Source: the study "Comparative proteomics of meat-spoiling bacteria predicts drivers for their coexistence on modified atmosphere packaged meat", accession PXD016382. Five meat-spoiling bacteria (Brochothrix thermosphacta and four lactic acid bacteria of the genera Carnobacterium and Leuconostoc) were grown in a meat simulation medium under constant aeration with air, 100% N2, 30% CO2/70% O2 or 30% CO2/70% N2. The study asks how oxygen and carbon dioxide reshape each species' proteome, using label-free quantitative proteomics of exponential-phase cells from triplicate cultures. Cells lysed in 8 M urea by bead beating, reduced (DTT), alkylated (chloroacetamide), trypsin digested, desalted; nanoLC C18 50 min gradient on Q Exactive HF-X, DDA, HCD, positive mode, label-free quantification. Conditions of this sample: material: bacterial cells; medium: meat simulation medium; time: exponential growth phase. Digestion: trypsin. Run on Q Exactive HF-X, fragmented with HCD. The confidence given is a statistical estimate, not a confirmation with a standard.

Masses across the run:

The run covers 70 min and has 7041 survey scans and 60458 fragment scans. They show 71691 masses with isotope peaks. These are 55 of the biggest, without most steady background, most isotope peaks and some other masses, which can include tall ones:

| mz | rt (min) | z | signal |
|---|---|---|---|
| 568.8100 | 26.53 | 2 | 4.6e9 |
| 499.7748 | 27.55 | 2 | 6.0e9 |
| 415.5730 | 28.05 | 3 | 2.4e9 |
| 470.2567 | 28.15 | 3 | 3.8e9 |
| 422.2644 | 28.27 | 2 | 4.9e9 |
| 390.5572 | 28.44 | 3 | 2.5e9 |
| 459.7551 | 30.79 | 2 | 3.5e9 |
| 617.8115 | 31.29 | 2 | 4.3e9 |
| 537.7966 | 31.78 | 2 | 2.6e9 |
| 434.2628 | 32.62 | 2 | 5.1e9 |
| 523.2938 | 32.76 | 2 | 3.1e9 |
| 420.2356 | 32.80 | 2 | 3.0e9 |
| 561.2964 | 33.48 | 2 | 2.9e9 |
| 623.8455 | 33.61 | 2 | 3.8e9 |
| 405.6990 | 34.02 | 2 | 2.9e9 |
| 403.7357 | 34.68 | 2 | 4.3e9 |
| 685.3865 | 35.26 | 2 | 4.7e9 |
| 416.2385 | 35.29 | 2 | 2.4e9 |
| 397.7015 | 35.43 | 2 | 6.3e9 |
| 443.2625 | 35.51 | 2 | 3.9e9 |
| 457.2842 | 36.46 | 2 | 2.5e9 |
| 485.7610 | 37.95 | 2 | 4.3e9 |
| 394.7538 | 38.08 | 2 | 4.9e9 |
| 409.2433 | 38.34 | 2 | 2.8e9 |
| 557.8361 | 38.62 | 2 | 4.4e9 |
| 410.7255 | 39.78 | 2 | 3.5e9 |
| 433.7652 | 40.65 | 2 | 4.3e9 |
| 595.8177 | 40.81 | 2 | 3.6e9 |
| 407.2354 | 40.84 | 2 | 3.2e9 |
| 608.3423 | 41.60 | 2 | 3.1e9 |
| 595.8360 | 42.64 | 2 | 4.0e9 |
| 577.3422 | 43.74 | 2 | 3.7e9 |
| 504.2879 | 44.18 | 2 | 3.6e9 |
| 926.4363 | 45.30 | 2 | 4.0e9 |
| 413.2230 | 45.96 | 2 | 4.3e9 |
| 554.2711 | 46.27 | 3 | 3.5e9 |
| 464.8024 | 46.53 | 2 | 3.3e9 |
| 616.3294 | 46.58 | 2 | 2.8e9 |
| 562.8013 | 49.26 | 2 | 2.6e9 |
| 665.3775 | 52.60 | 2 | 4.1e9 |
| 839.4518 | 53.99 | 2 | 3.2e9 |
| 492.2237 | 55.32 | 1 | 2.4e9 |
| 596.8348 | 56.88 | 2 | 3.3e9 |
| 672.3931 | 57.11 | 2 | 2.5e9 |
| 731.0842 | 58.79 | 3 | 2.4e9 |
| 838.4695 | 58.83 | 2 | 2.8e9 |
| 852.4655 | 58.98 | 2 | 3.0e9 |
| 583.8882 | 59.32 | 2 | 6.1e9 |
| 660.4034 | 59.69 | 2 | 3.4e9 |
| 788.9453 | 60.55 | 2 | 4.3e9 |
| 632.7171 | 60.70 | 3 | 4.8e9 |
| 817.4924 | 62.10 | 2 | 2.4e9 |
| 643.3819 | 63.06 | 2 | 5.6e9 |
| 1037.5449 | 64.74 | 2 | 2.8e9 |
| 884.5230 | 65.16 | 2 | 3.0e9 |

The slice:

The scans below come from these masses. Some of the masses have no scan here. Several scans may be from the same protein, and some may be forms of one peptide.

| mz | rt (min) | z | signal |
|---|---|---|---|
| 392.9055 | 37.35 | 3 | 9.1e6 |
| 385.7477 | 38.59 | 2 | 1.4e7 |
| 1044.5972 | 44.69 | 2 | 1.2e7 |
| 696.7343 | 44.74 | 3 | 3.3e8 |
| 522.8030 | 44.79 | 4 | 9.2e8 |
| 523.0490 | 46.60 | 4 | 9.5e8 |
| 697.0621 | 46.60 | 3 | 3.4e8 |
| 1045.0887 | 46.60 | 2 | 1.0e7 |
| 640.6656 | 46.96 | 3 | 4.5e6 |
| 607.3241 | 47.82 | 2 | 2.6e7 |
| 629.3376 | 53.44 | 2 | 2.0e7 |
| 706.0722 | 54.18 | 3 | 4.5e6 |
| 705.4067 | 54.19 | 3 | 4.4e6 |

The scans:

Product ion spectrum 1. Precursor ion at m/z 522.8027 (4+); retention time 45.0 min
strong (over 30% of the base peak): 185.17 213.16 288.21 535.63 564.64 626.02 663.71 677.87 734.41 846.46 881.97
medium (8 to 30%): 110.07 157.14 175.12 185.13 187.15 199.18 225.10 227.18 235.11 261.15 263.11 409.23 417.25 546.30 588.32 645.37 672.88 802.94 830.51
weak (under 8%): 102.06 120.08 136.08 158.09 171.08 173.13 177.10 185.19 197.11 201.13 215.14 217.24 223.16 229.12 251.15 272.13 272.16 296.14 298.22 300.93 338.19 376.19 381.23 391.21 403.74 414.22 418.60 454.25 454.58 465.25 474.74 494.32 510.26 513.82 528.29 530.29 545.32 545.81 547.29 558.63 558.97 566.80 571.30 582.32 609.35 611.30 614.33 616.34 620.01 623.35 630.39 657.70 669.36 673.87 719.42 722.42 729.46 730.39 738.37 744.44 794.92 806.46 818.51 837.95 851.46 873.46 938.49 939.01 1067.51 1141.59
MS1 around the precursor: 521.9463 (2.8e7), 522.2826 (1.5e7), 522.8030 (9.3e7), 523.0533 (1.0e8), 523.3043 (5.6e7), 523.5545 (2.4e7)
Fragment ions: 175.12 (y1 +R) | 288.21 (y2 +L) | 417.25 (y3 +E) | 546.30 (y4 +E) | 645.37 (y5 +V) | 744.44 (y6 +V) | 571.30 (y10(2+)) | 677.87 (y12(2+) +GR) | 734.41 (y13(2+) +L) | 802.94 (y14(2+) +H) | 535.63 (y14(3+)) | 846.46 (y15(2+) +S) | 564.64 (y15(3+)) | 881.97 (y16(2+) +A) | 588.32 (y16(3+)) | 626.02 (y17(3+) +L) | 663.71 (y18(3+) +L) | 213.16 (b2 +VL) | 672.88 (b13(2+)) | 722.42 (b14(2+) +V) | 158.09 (y1-NH3) | 669.36 (y12-NH3(2+)) | 837.95 (y15-NH3(2+)) | 873.46 (y16-NH3(2+)) | 513.82 (b10-H2O(2+)) | 185.17 (a2) | 157.14 (int LA-CO) | 185.13 (int LA) | 197.11 (int SH-CO) | 199.18 (int LL-CO) | 201.13 (int EV-CO) | 223.16 (int HL-CO) | 225.10 (int SH) | 227.18 (int LL) | 229.12 (int EV) | 251.15 (int HL) | 272.16 (int LAS) | 296.14 (int ASH) | 298.22 (int LLA) | 338.19 (int SHL) | 409.23 (int LASH) | 102.06 (imm E) | 110.07 (imm H)
Candidates: {"VLLASHLGRPNGEVVEELR": "high, 99%"}
Protein: Phosphoglycerate kinase (pgk, A0A1D2KJJ8)

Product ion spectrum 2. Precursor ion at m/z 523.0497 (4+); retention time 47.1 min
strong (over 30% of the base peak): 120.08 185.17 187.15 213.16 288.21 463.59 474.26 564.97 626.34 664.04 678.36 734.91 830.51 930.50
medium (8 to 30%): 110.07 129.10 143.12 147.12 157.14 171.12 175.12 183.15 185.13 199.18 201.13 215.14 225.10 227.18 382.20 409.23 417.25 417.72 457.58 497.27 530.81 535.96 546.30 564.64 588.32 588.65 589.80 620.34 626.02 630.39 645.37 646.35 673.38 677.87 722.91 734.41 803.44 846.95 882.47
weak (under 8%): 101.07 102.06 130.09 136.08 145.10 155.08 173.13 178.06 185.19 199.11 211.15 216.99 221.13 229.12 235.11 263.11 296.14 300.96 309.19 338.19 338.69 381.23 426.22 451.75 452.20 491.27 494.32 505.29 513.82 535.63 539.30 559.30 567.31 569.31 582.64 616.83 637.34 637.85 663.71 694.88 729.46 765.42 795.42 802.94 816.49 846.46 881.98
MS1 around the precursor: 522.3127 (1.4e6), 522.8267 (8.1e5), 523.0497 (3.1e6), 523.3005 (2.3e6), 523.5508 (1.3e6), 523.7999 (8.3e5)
Compared with scan 1, this peptide measures about 0.99 Da heavier. Shared peaks include that scan's b2, y1, y2, y3, y4 and y5. Moved by the same mass, divided by the ion's charge: that scan's b13(2+) to 673.38, b14(2+) to 722.91, y12(2+) to 678.36, y13(2+) to 734.91, y14(2+) to 803.44.
Fragment ions: 175.12 (y1 +R) | 288.21 (y2 +L) | 417.25 (y3 +E) | 546.30 (y4 +E) | 645.37 (y5 +V) | 930.50 (y8 +GEV) | 678.36 (y12(2+)) | 734.91 (y13(2+) +L) | 803.44 (y14(2+) +H) | 535.96 (y14(3+)) | 846.95 (y15(2+) +S) | 564.97 (y15(3+)) | 882.47 (y16(2+) +A) | 588.65 (y16(3+)) | 626.34 (y17(3+) +L) | 664.04 (y18(3+) +L) | 213.16 (b2 +VL) | 673.38 (b13(2+)) | 722.91 (b14(2+) +V) | 513.82 (b10-H2O(2+)) | 185.17 (a2) | 143.12 (int LG-CO) | 157.14 (int LA-CO) | 171.12 (int LG) | 185.13 (int LA) | 199.18 (int LL-CO) | 201.13 (int EV-CO) | 225.10 (int SH) | 227.18 (int LL) | 229.12 (int EV) | 296.14 (int ASH) | 338.19 (int SHL) | 409.23 (int LASH) | 426.22 (int GRPN(deam)) | 102.06 (imm E) | 110.07 (imm H)
Candidates: {"VLLASHLGRPN(deam)GEVVEELR": "fairly high, 95%"}
Protein: Phosphoglycerate kinase (pgk, A0A1D2KJJ8)

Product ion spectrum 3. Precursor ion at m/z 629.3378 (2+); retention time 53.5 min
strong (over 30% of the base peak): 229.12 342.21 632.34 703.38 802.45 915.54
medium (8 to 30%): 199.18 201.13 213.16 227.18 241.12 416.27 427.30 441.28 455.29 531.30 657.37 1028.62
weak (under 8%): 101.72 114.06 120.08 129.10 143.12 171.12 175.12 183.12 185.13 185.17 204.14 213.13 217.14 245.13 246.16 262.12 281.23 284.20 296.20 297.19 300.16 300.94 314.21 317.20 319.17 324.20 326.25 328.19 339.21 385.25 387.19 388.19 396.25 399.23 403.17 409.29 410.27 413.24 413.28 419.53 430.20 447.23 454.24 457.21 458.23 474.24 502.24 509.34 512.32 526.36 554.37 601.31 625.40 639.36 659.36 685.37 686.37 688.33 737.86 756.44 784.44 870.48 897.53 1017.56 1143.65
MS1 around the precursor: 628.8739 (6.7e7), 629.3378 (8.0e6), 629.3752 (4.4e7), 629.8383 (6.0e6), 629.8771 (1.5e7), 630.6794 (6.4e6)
Fragment ions: 204.14 (y2 +GK) | 319.17 (y3 +D) | 447.23 (y4 +Q) | 657.37 (y6 +PL) | 756.44 (y7 +V) | 870.48 (y8 +N) | 1017.56 (y9 +F) | 241.12 (b2 +(+26)-VD) | 388.19 (b3 +F) | 502.24 (b4 +N) | 601.31 (b5 +V) | 129.10 (y1-H2O) | 430.20 (y4-NH3) | 639.36 (y6-H2O) | 213.13 (a2) | 474.24 (a4) | 120.08 (imm F)
Candidates: {"(+26)-VDFNVPLQDGK": "low, 40%", "something unlisted": "low, 60%"}
Protein: Phosphoglycerate kinase (pgk, A0A1D2KJJ8), if the peptide is right

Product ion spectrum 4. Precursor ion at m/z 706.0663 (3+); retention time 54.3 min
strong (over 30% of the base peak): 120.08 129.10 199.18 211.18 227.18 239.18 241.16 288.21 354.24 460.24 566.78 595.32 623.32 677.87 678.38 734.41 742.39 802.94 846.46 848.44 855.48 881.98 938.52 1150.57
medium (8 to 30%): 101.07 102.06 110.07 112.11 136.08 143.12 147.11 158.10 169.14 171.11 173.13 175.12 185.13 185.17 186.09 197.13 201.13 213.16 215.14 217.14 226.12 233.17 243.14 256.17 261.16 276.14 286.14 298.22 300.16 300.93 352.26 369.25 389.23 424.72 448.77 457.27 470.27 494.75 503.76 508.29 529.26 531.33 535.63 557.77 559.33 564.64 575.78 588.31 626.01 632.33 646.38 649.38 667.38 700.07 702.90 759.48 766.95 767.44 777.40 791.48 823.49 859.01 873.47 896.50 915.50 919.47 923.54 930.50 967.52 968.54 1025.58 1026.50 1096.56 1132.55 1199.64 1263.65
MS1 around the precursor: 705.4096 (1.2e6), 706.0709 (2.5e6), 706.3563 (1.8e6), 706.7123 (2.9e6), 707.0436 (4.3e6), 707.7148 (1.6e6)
Against scan 1, this peptide measures about 28.00 Da heavier. Recurring here: scan 1's y1, y2, y12(2+), y13(2+), y14(2+), y15(2+), y16(2+) and y17(3+). Moved by the same mass: scan 1's b2 to 241.16.
Fragment ions: 175.12 (y1 +R) | 288.21 (y2 +L) | 930.50 (y8) | 677.87 (y12(2+)) | 734.41 (y13(2+) +L) | 802.94 (y14(2+) +H) | 846.46 (y15(2+) +S) | 881.98 (y16(2+) +A) | 938.52 (y17(2+) +L) | 626.01 (y17(3+)) | 241.16 (b2 +(fo)-VL) | 354.24 (b3 +L) | 649.38 (b6 +ASH) | 158.10 (y1-NH3) | 855.48 (y7-H2O) | 213.16 (a2) | 286.14 (int GEV) | 298.22 (int LLA) | 102.06 (imm E) | 110.07 (imm H)
Candidates: {"(fo)-VLLASHLGRPNGEVVEELR": "medium, 75%", "something unlisted": "very low, 25%"}
Protein: Phosphoglycerate kinase (pgk, A0A1D2KJJ8), if the peptide is right

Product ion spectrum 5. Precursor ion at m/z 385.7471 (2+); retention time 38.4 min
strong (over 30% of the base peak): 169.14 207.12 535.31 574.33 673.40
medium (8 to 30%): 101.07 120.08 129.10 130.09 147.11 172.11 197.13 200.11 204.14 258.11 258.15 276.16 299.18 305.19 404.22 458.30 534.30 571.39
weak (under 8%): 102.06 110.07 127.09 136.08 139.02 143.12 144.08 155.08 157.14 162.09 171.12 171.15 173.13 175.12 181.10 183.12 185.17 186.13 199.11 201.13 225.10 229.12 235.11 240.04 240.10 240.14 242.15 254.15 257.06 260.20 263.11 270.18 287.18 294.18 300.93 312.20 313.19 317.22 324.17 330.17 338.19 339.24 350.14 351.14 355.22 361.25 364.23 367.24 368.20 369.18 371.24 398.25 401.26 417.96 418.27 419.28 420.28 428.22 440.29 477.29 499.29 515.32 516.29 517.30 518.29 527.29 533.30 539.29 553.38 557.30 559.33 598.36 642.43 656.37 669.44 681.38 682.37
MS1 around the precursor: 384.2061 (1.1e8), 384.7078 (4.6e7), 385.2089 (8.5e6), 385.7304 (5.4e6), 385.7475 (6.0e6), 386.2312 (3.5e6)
Fragment ions: 147.11 (y1 +K) | 260.20 (y2 +I) | 361.25 (y3 +T) | 458.30 (y4 +P) | 571.39 (y5 +L) | 642.43 (y6 +A) | 200.11 (b2 +(cam)-AA) | 313.19 (b3 +L) | 129.10 (y1-H2O) | 130.09 (y1-NH3) | 440.29 (y4-H2O) | 553.38 (y5-H2O) | 101.07 (a1) | 172.11 (a2)
Candidates: {"(cam)-AALPTIK": "medium, 70%", "something unlisted": "very low, 30%"}
Protein: Phosphoglycerate kinase (pgk, A0A1D2KJJ8), if the peptide is right

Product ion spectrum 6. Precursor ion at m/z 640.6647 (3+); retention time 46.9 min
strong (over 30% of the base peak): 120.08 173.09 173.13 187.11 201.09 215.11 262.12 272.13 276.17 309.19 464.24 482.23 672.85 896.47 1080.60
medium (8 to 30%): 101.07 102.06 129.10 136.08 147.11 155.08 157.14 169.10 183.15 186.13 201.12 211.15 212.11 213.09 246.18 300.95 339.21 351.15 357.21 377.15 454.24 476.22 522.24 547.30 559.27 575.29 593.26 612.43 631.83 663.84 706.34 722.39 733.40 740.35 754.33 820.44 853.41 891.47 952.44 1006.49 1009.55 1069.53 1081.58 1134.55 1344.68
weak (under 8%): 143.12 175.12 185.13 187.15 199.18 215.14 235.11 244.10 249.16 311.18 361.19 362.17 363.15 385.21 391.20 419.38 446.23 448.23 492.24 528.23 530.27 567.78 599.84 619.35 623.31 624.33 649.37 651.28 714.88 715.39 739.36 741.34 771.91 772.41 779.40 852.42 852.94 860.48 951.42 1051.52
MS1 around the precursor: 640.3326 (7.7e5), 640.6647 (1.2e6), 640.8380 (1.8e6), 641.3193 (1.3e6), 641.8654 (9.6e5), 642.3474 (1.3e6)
Fragment ions: 175.12 (y1 +R) | 276.17 (y2 +T) | 391.20 (y3 +D) | 593.26 (y5 +SD) | 706.34 (y6 +I) | 891.47 (y8 +GK) | 446.23 (y8(2+)) | 1006.49 (y9 +D) | 1134.55 (y10 +Q) | 567.78 (y10(2+)) | 624.33 (y11(2+) +L) | 1344.68 (y12 +P) | 672.85 (y12(2+)) | 722.39 (y13(2+) +V) | 779.40 (y14(2+) +N) | 852.94 (y15(2+) +F) | 215.11 (b2 +VD) | 362.17 (b3 +F) | 476.22 (b4 +N) | 575.29 (b5 +V) | 559.27 (y10-NH3(2+)) | 663.84 (y12-H2O(2+)) | 896.47 (b8-NH3) | 187.11 (a2) | 448.23 (a4) | 547.30 (a5) | 339.21 (int PLQ) | 361.19 (int FNV) | 377.15 (int DFN) | 454.24 (int PLQD) | 101.07 (imm Q) | 120.08 (imm F)
Candidates: {"VDFNVPLQDGKISDDTR picked at isotope +1": "high, 99%"}
Protein: Phosphoglycerate kinase (pgk, A0A1D2KJJ8)

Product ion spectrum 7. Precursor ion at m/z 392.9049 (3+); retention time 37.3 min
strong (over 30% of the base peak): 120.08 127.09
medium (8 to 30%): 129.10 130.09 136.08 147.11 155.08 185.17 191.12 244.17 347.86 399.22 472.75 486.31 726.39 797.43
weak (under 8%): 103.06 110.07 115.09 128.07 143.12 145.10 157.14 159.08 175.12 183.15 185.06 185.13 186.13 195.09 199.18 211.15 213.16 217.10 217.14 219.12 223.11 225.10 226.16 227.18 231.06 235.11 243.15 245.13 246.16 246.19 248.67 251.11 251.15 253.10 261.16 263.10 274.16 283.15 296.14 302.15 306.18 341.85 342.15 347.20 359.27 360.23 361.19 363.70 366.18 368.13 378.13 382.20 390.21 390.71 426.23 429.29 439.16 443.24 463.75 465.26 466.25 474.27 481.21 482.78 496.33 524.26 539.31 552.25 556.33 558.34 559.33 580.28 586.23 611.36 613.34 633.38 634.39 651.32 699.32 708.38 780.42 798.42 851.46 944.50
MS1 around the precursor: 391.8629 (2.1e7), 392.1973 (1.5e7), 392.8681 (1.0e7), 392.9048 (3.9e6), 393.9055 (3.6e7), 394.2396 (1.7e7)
Relative to scan 1, this peptide measures about 911.49 Da lighter. The peaks in common include that scan's b2. Shifted by that mass, divided by the ion's charge: that scan's y14(2+) to 347.20 (y6(2+) here), y15(2+) to 390.71 (y7(2+) here), y16(2+) to 426.23 (y8(2+) here).
Fragment ions: 443.24 (y4) | 556.33 (y5 +L) | 347.20 (y6(2+) +H) | 780.42 (y7 +S) | 390.71 (y7(2+)) | 851.46 (y8 +A) | 426.23 (y8(2+)) | 482.78 (y9(2+) +L) | 213.16 (b2 +VL) | 382.20 (y7-NH3(2+)) | 185.17 (a2) | 110.07 (imm H)
Candidates: {"VLLASHLGRPN": "fairly high, 90%"}
Protein: Phosphoglycerate kinase (pgk, A0A1D2KJJ8)

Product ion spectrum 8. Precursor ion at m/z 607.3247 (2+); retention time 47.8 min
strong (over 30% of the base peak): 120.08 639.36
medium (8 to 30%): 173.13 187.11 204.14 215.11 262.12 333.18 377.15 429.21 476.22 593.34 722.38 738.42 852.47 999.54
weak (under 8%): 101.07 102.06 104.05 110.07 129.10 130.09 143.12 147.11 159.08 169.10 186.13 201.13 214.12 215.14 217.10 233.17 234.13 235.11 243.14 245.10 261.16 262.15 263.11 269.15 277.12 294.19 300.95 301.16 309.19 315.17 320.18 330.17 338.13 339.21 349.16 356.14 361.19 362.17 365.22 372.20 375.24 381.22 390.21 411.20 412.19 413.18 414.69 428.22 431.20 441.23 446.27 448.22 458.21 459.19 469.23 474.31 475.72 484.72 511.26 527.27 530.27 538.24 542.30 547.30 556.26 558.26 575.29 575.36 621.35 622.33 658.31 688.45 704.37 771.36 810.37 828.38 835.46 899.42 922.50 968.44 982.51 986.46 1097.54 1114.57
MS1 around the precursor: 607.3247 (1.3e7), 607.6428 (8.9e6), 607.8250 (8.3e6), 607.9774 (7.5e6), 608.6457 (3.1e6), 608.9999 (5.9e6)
Fragment ions: 147.11 (y1 +K) | 204.14 (y2 +G) | 301.16 (y3 +D(-h2o)) | 429.21 (y4 +Q) | 542.30 (y5 +L) | 639.36 (y6 +P) | 320.18 (y6(2+)) | 738.42 (y7 +V) | 852.47 (y8 +N) | 999.54 (y9 +F) | 1114.57 (y10 +D) | 215.11 (b2 +VD) | 362.17 (b3 +F) | 476.22 (b4 +N) | 575.29 (b5 +V) | 129.10 (y1-H2O) | 130.09 (y1-NH3) | 186.13 (y2-H2O) | 411.20 (y4-H2O) | 412.19 (y4-NH3) | 621.35 (y6-H2O) | 622.33 (y6-NH3) | 982.51 (y9-NH3) | 1097.54 (y10-NH3) | 458.21 (b4-H2O) | 459.19 (b4-NH3) | 558.26 (b5-NH3) | 187.11 (a2) | 448.22 (a4) | 547.30 (a5) | 214.12 (int NV) | 234.13 (int FN-CO) | 235.11 (int DF-CO) | 262.12 (int FN) | 263.11 (int DF) | 339.21 (int PLQ) | 361.19 (int FNV) | 377.15 (int DFN) | 101.07 (imm Q) | 120.08 (imm F)
Candidates: {"VDFNVPLQD(-h2o)GK": "fairly high, 90%"}
Protein: Phosphoglycerate kinase (pgk, A0A1D2KJJ8)

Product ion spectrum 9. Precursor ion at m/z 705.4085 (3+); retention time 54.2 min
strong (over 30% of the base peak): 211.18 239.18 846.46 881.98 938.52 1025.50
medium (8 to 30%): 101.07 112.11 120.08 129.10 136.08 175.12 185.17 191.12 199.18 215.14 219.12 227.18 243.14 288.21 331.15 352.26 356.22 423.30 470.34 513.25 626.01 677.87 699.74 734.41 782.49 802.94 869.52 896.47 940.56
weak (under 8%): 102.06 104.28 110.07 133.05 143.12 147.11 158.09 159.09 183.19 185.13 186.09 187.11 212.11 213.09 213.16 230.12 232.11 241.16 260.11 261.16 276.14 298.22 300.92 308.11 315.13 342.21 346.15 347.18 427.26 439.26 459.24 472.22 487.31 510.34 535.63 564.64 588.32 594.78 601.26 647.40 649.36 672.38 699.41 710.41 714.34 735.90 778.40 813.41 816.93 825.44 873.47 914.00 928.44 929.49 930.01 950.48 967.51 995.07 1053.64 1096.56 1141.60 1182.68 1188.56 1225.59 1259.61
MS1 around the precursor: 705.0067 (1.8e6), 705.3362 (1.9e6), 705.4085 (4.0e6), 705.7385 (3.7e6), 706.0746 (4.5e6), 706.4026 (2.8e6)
Relative to scan 1, the neutral mass is about 26.02 Da heavier. Recurring here: scan 1's y2, y12(2+), y13(2+), y14(2+), y15(2+), y16(2+), y16(3+) and y17(3+). Shifted by that mass: that scan's b2 to 239.18.
Fragment ions: 175.12 (y1 +R) | 288.21 (y2 +L) | 1141.60 (y10) | 677.87 (y12(2+) +GR) | 734.41 (y13(2+) +L) | 802.94 (y14(2+) +H) | 846.46 (y15(2+) +S) | 881.98 (y16(2+) +A) | 588.32 (y16(3+)) | 938.52 (y17(2+) +L) | 626.01 (y17(3+)) | 995.07 (y18(2+) +L) | 239.18 (b2 +(+26)-VL) | 352.26 (b3 +L) | 423.30 (b4 +A) | 510.34 (b5 +S) | 647.40 (b6 +H) | 487.31 (b9(2+) +LGR) | 914.00 (b17(2+)) | 158.09 (y1-NH3) | 930.01 (y17-NH3(2+)) | 1053.64 (b10-NH3) | 211.18 (a2) | 185.13 (int LA) | 199.18 (int LL-CO) | 212.11 (int PN) | 215.14 (int EL-CO) | 227.18 (int LL) | 243.14 (int EL) | 298.22 (int LLA) | 102.06 (imm E) | 110.07 (imm H)
Candidates: {"(+26)-VLLASHLGRPNGEVVEELR": "medium, 75%", "something unlisted": "very low, 25%"}
Protein: Phosphoglycerate kinase (pgk, A0A1D2KJJ8), if the peptide is right

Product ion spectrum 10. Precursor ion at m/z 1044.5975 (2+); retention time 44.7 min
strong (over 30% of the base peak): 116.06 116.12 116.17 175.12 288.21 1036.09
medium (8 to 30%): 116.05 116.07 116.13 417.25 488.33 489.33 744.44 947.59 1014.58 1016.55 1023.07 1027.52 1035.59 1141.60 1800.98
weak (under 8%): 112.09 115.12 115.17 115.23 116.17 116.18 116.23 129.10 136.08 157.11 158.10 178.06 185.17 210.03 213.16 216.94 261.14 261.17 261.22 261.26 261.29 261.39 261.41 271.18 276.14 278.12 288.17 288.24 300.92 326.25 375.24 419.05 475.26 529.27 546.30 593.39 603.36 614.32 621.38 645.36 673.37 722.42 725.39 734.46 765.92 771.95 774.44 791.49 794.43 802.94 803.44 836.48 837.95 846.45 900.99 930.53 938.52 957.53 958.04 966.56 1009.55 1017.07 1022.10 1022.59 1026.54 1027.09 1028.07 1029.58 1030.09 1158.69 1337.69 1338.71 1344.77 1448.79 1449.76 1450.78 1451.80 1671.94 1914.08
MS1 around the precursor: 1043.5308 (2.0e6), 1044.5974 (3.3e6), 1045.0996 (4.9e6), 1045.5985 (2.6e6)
Same neutral mass as scan 1, in a different charge state and at about the same time. The peaks in common include scan 1's y1, y2, y3, y4, y5, y6, y14(2+) and y15(2+).
Fragment ions: 175.12 (y1 +R) | 288.21 (y2 +L) | 417.25 (y3 +E) | 546.30 (y4 +E) | 645.36 (y5 +V) | 744.44 (y6 +V) | 1141.60 (y10) | 802.94 (y14(2+)) | 846.45 (y15(2+) +S) | 938.52 (y17(2+) +LA) | 213.16 (b2 +VL) | 326.25 (b3 +L) | 621.38 (b6 +ASH) | 734.46 (b7 +L) | 791.49 (b8 +G) | 947.59 (b9 +R) | 1158.69 (b11 +PN) | 1344.77 (b13 +GE) | 722.42 (b14(2+) +V) | 771.95 (b15(2+) +V) | 1671.94 (b16 +E) | 836.48 (b16(2+)) | 1800.98 (b17 +E) | 900.99 (b17(2+)) | 1914.08 (b18 +L) | 957.53 (b18(2+)) | 157.11 (y1-H2O) | 158.10 (y1-NH3) | 271.18 (y2-NH3) | 529.27 (y4-NH3) | 1026.54 (y9-H2O) | 1027.52 (y9-NH3) | 1337.69 (y12-NH3) | 1450.78 (y13-NH3) | 794.43 (y14-NH3(2+)) | 837.95 (y15-NH3(2+)) | 603.36 (b6-H2O) | 185.17 (a2) | 593.39 (a6) | 1035.59 (parent-H2O(2+)) | 1036.09 (parent-NH3(2+)) | 112.09 (imm R-NH3) | 803.44 (y14(2+) isotope)
Candidates: {"VLLASHLGRPNGEVVEELR": "high, 99%"}
Protein: Phosphoglycerate kinase (pgk, A0A1D2KJJ8)

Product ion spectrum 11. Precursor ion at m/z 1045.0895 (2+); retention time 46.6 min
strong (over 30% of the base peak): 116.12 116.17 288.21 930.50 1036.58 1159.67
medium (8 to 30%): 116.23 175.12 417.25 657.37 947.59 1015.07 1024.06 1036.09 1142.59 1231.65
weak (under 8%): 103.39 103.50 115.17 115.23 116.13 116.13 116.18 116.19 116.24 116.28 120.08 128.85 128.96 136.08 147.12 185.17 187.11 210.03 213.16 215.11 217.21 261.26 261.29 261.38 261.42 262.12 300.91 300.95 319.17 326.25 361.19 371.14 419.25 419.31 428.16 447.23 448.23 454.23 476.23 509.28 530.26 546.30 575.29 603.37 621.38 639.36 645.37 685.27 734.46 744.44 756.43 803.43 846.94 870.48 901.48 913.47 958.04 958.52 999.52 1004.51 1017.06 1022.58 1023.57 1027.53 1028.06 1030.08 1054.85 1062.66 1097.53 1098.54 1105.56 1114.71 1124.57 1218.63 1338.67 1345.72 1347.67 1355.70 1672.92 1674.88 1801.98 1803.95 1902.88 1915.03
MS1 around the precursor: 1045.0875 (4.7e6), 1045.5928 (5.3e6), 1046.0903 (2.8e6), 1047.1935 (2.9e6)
Same neutral mass as scan 2, at another charge. Shared peaks include scan 2's y1, y2, y3, y4, y5, y8, y14(2+) and y15(2+).
Fragment ions: 175.12 (y1 +R) | 288.21 (y2 +L) | 417.25 (y3 +E) | 546.30 (y4 +E) | 645.37 (y5 +V) | 744.44 (y6 +V) | 930.50 (y8 +GE) | 1142.59 (y10 +PN(deam)) | 1355.70 (y12 +GR) | 803.43 (y14(2+) +HL) | 846.94 (y15(2+) +S) | 213.16 (b2 +VL) | 326.25 (b3 +L) | 621.38 (b6 +ASH) | 734.46 (b7 +L) | 947.59 (b9 +GR) | 1159.67 (b11 +PN(deam)) | 1345.72 (b13 +GE) | 1672.92 (b16 +VVE) | 1801.98 (b17 +E) | 901.48 (b17(2+)) | 1915.03 (b18 +L) | 958.04 (b18(2+)) | 913.47 (y8-NH3) | 1027.53 (y9-H2O) | 1124.57 (y10-H2O) | 1338.67 (y12-NH3) | 1674.88 (y15-H2O) | 603.37 (b6-H2O) | 185.17 (a2) | 1036.09 (parent-H2O(2+)) | 1036.58 (parent-NH3(2+))
Candidates: {"VLLASHLGRPN(deam)GEVVEELR": "high, 99%"}
Protein: Phosphoglycerate kinase (pgk, A0A1D2KJJ8)

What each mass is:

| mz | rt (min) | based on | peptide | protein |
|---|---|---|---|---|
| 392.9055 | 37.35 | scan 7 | VLLASHLGRPN | pgk |
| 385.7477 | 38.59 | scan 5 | (cam)-AALPTIK (uncertain) | pgk, if the peptide is right |
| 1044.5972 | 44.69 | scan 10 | VLLASHLGRPNGEVVEELR | pgk |
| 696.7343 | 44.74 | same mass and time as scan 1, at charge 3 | VLLASHLGRPNGEVVEELR | pgk |
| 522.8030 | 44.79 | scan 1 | VLLASHLGRPNGEVVEELR | pgk |
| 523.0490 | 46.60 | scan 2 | VLLASHLGRPN(deam)GEVVEELR | pgk |
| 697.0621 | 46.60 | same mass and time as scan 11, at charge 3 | VLLASHLGRPN(deam)GEVVEELR | pgk |
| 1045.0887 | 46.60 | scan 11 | VLLASHLGRPN(deam)GEVVEELR | pgk |
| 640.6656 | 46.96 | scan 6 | VDFNVPLQDGKISDDTR picked at isotope +1 | pgk |
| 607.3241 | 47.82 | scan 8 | VDFNVPLQD(-h2o)GK | pgk |
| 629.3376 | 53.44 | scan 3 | (+26)-VDFNVPLQDGK (only a guess) | pgk, if the peptide is right |
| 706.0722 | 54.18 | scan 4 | (fo)-VLLASHLGRPNGEVVEELR (uncertain) | pgk, if the peptide is right |
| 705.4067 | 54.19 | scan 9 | (+26)-VLLASHLGRPNGEVVEELR (uncertain) | pgk, if the peptide is right |

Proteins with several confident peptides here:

- Scans 1, 2, 6, 7, 8, 10 and 11: 4 peptides of Phosphoglycerate kinase (pgk, A0A1D2KJJ8). These scans cover residues 20-36 and 54-72 of its 393 residues. Scans 3, 4, 5 and 9 may belong here too.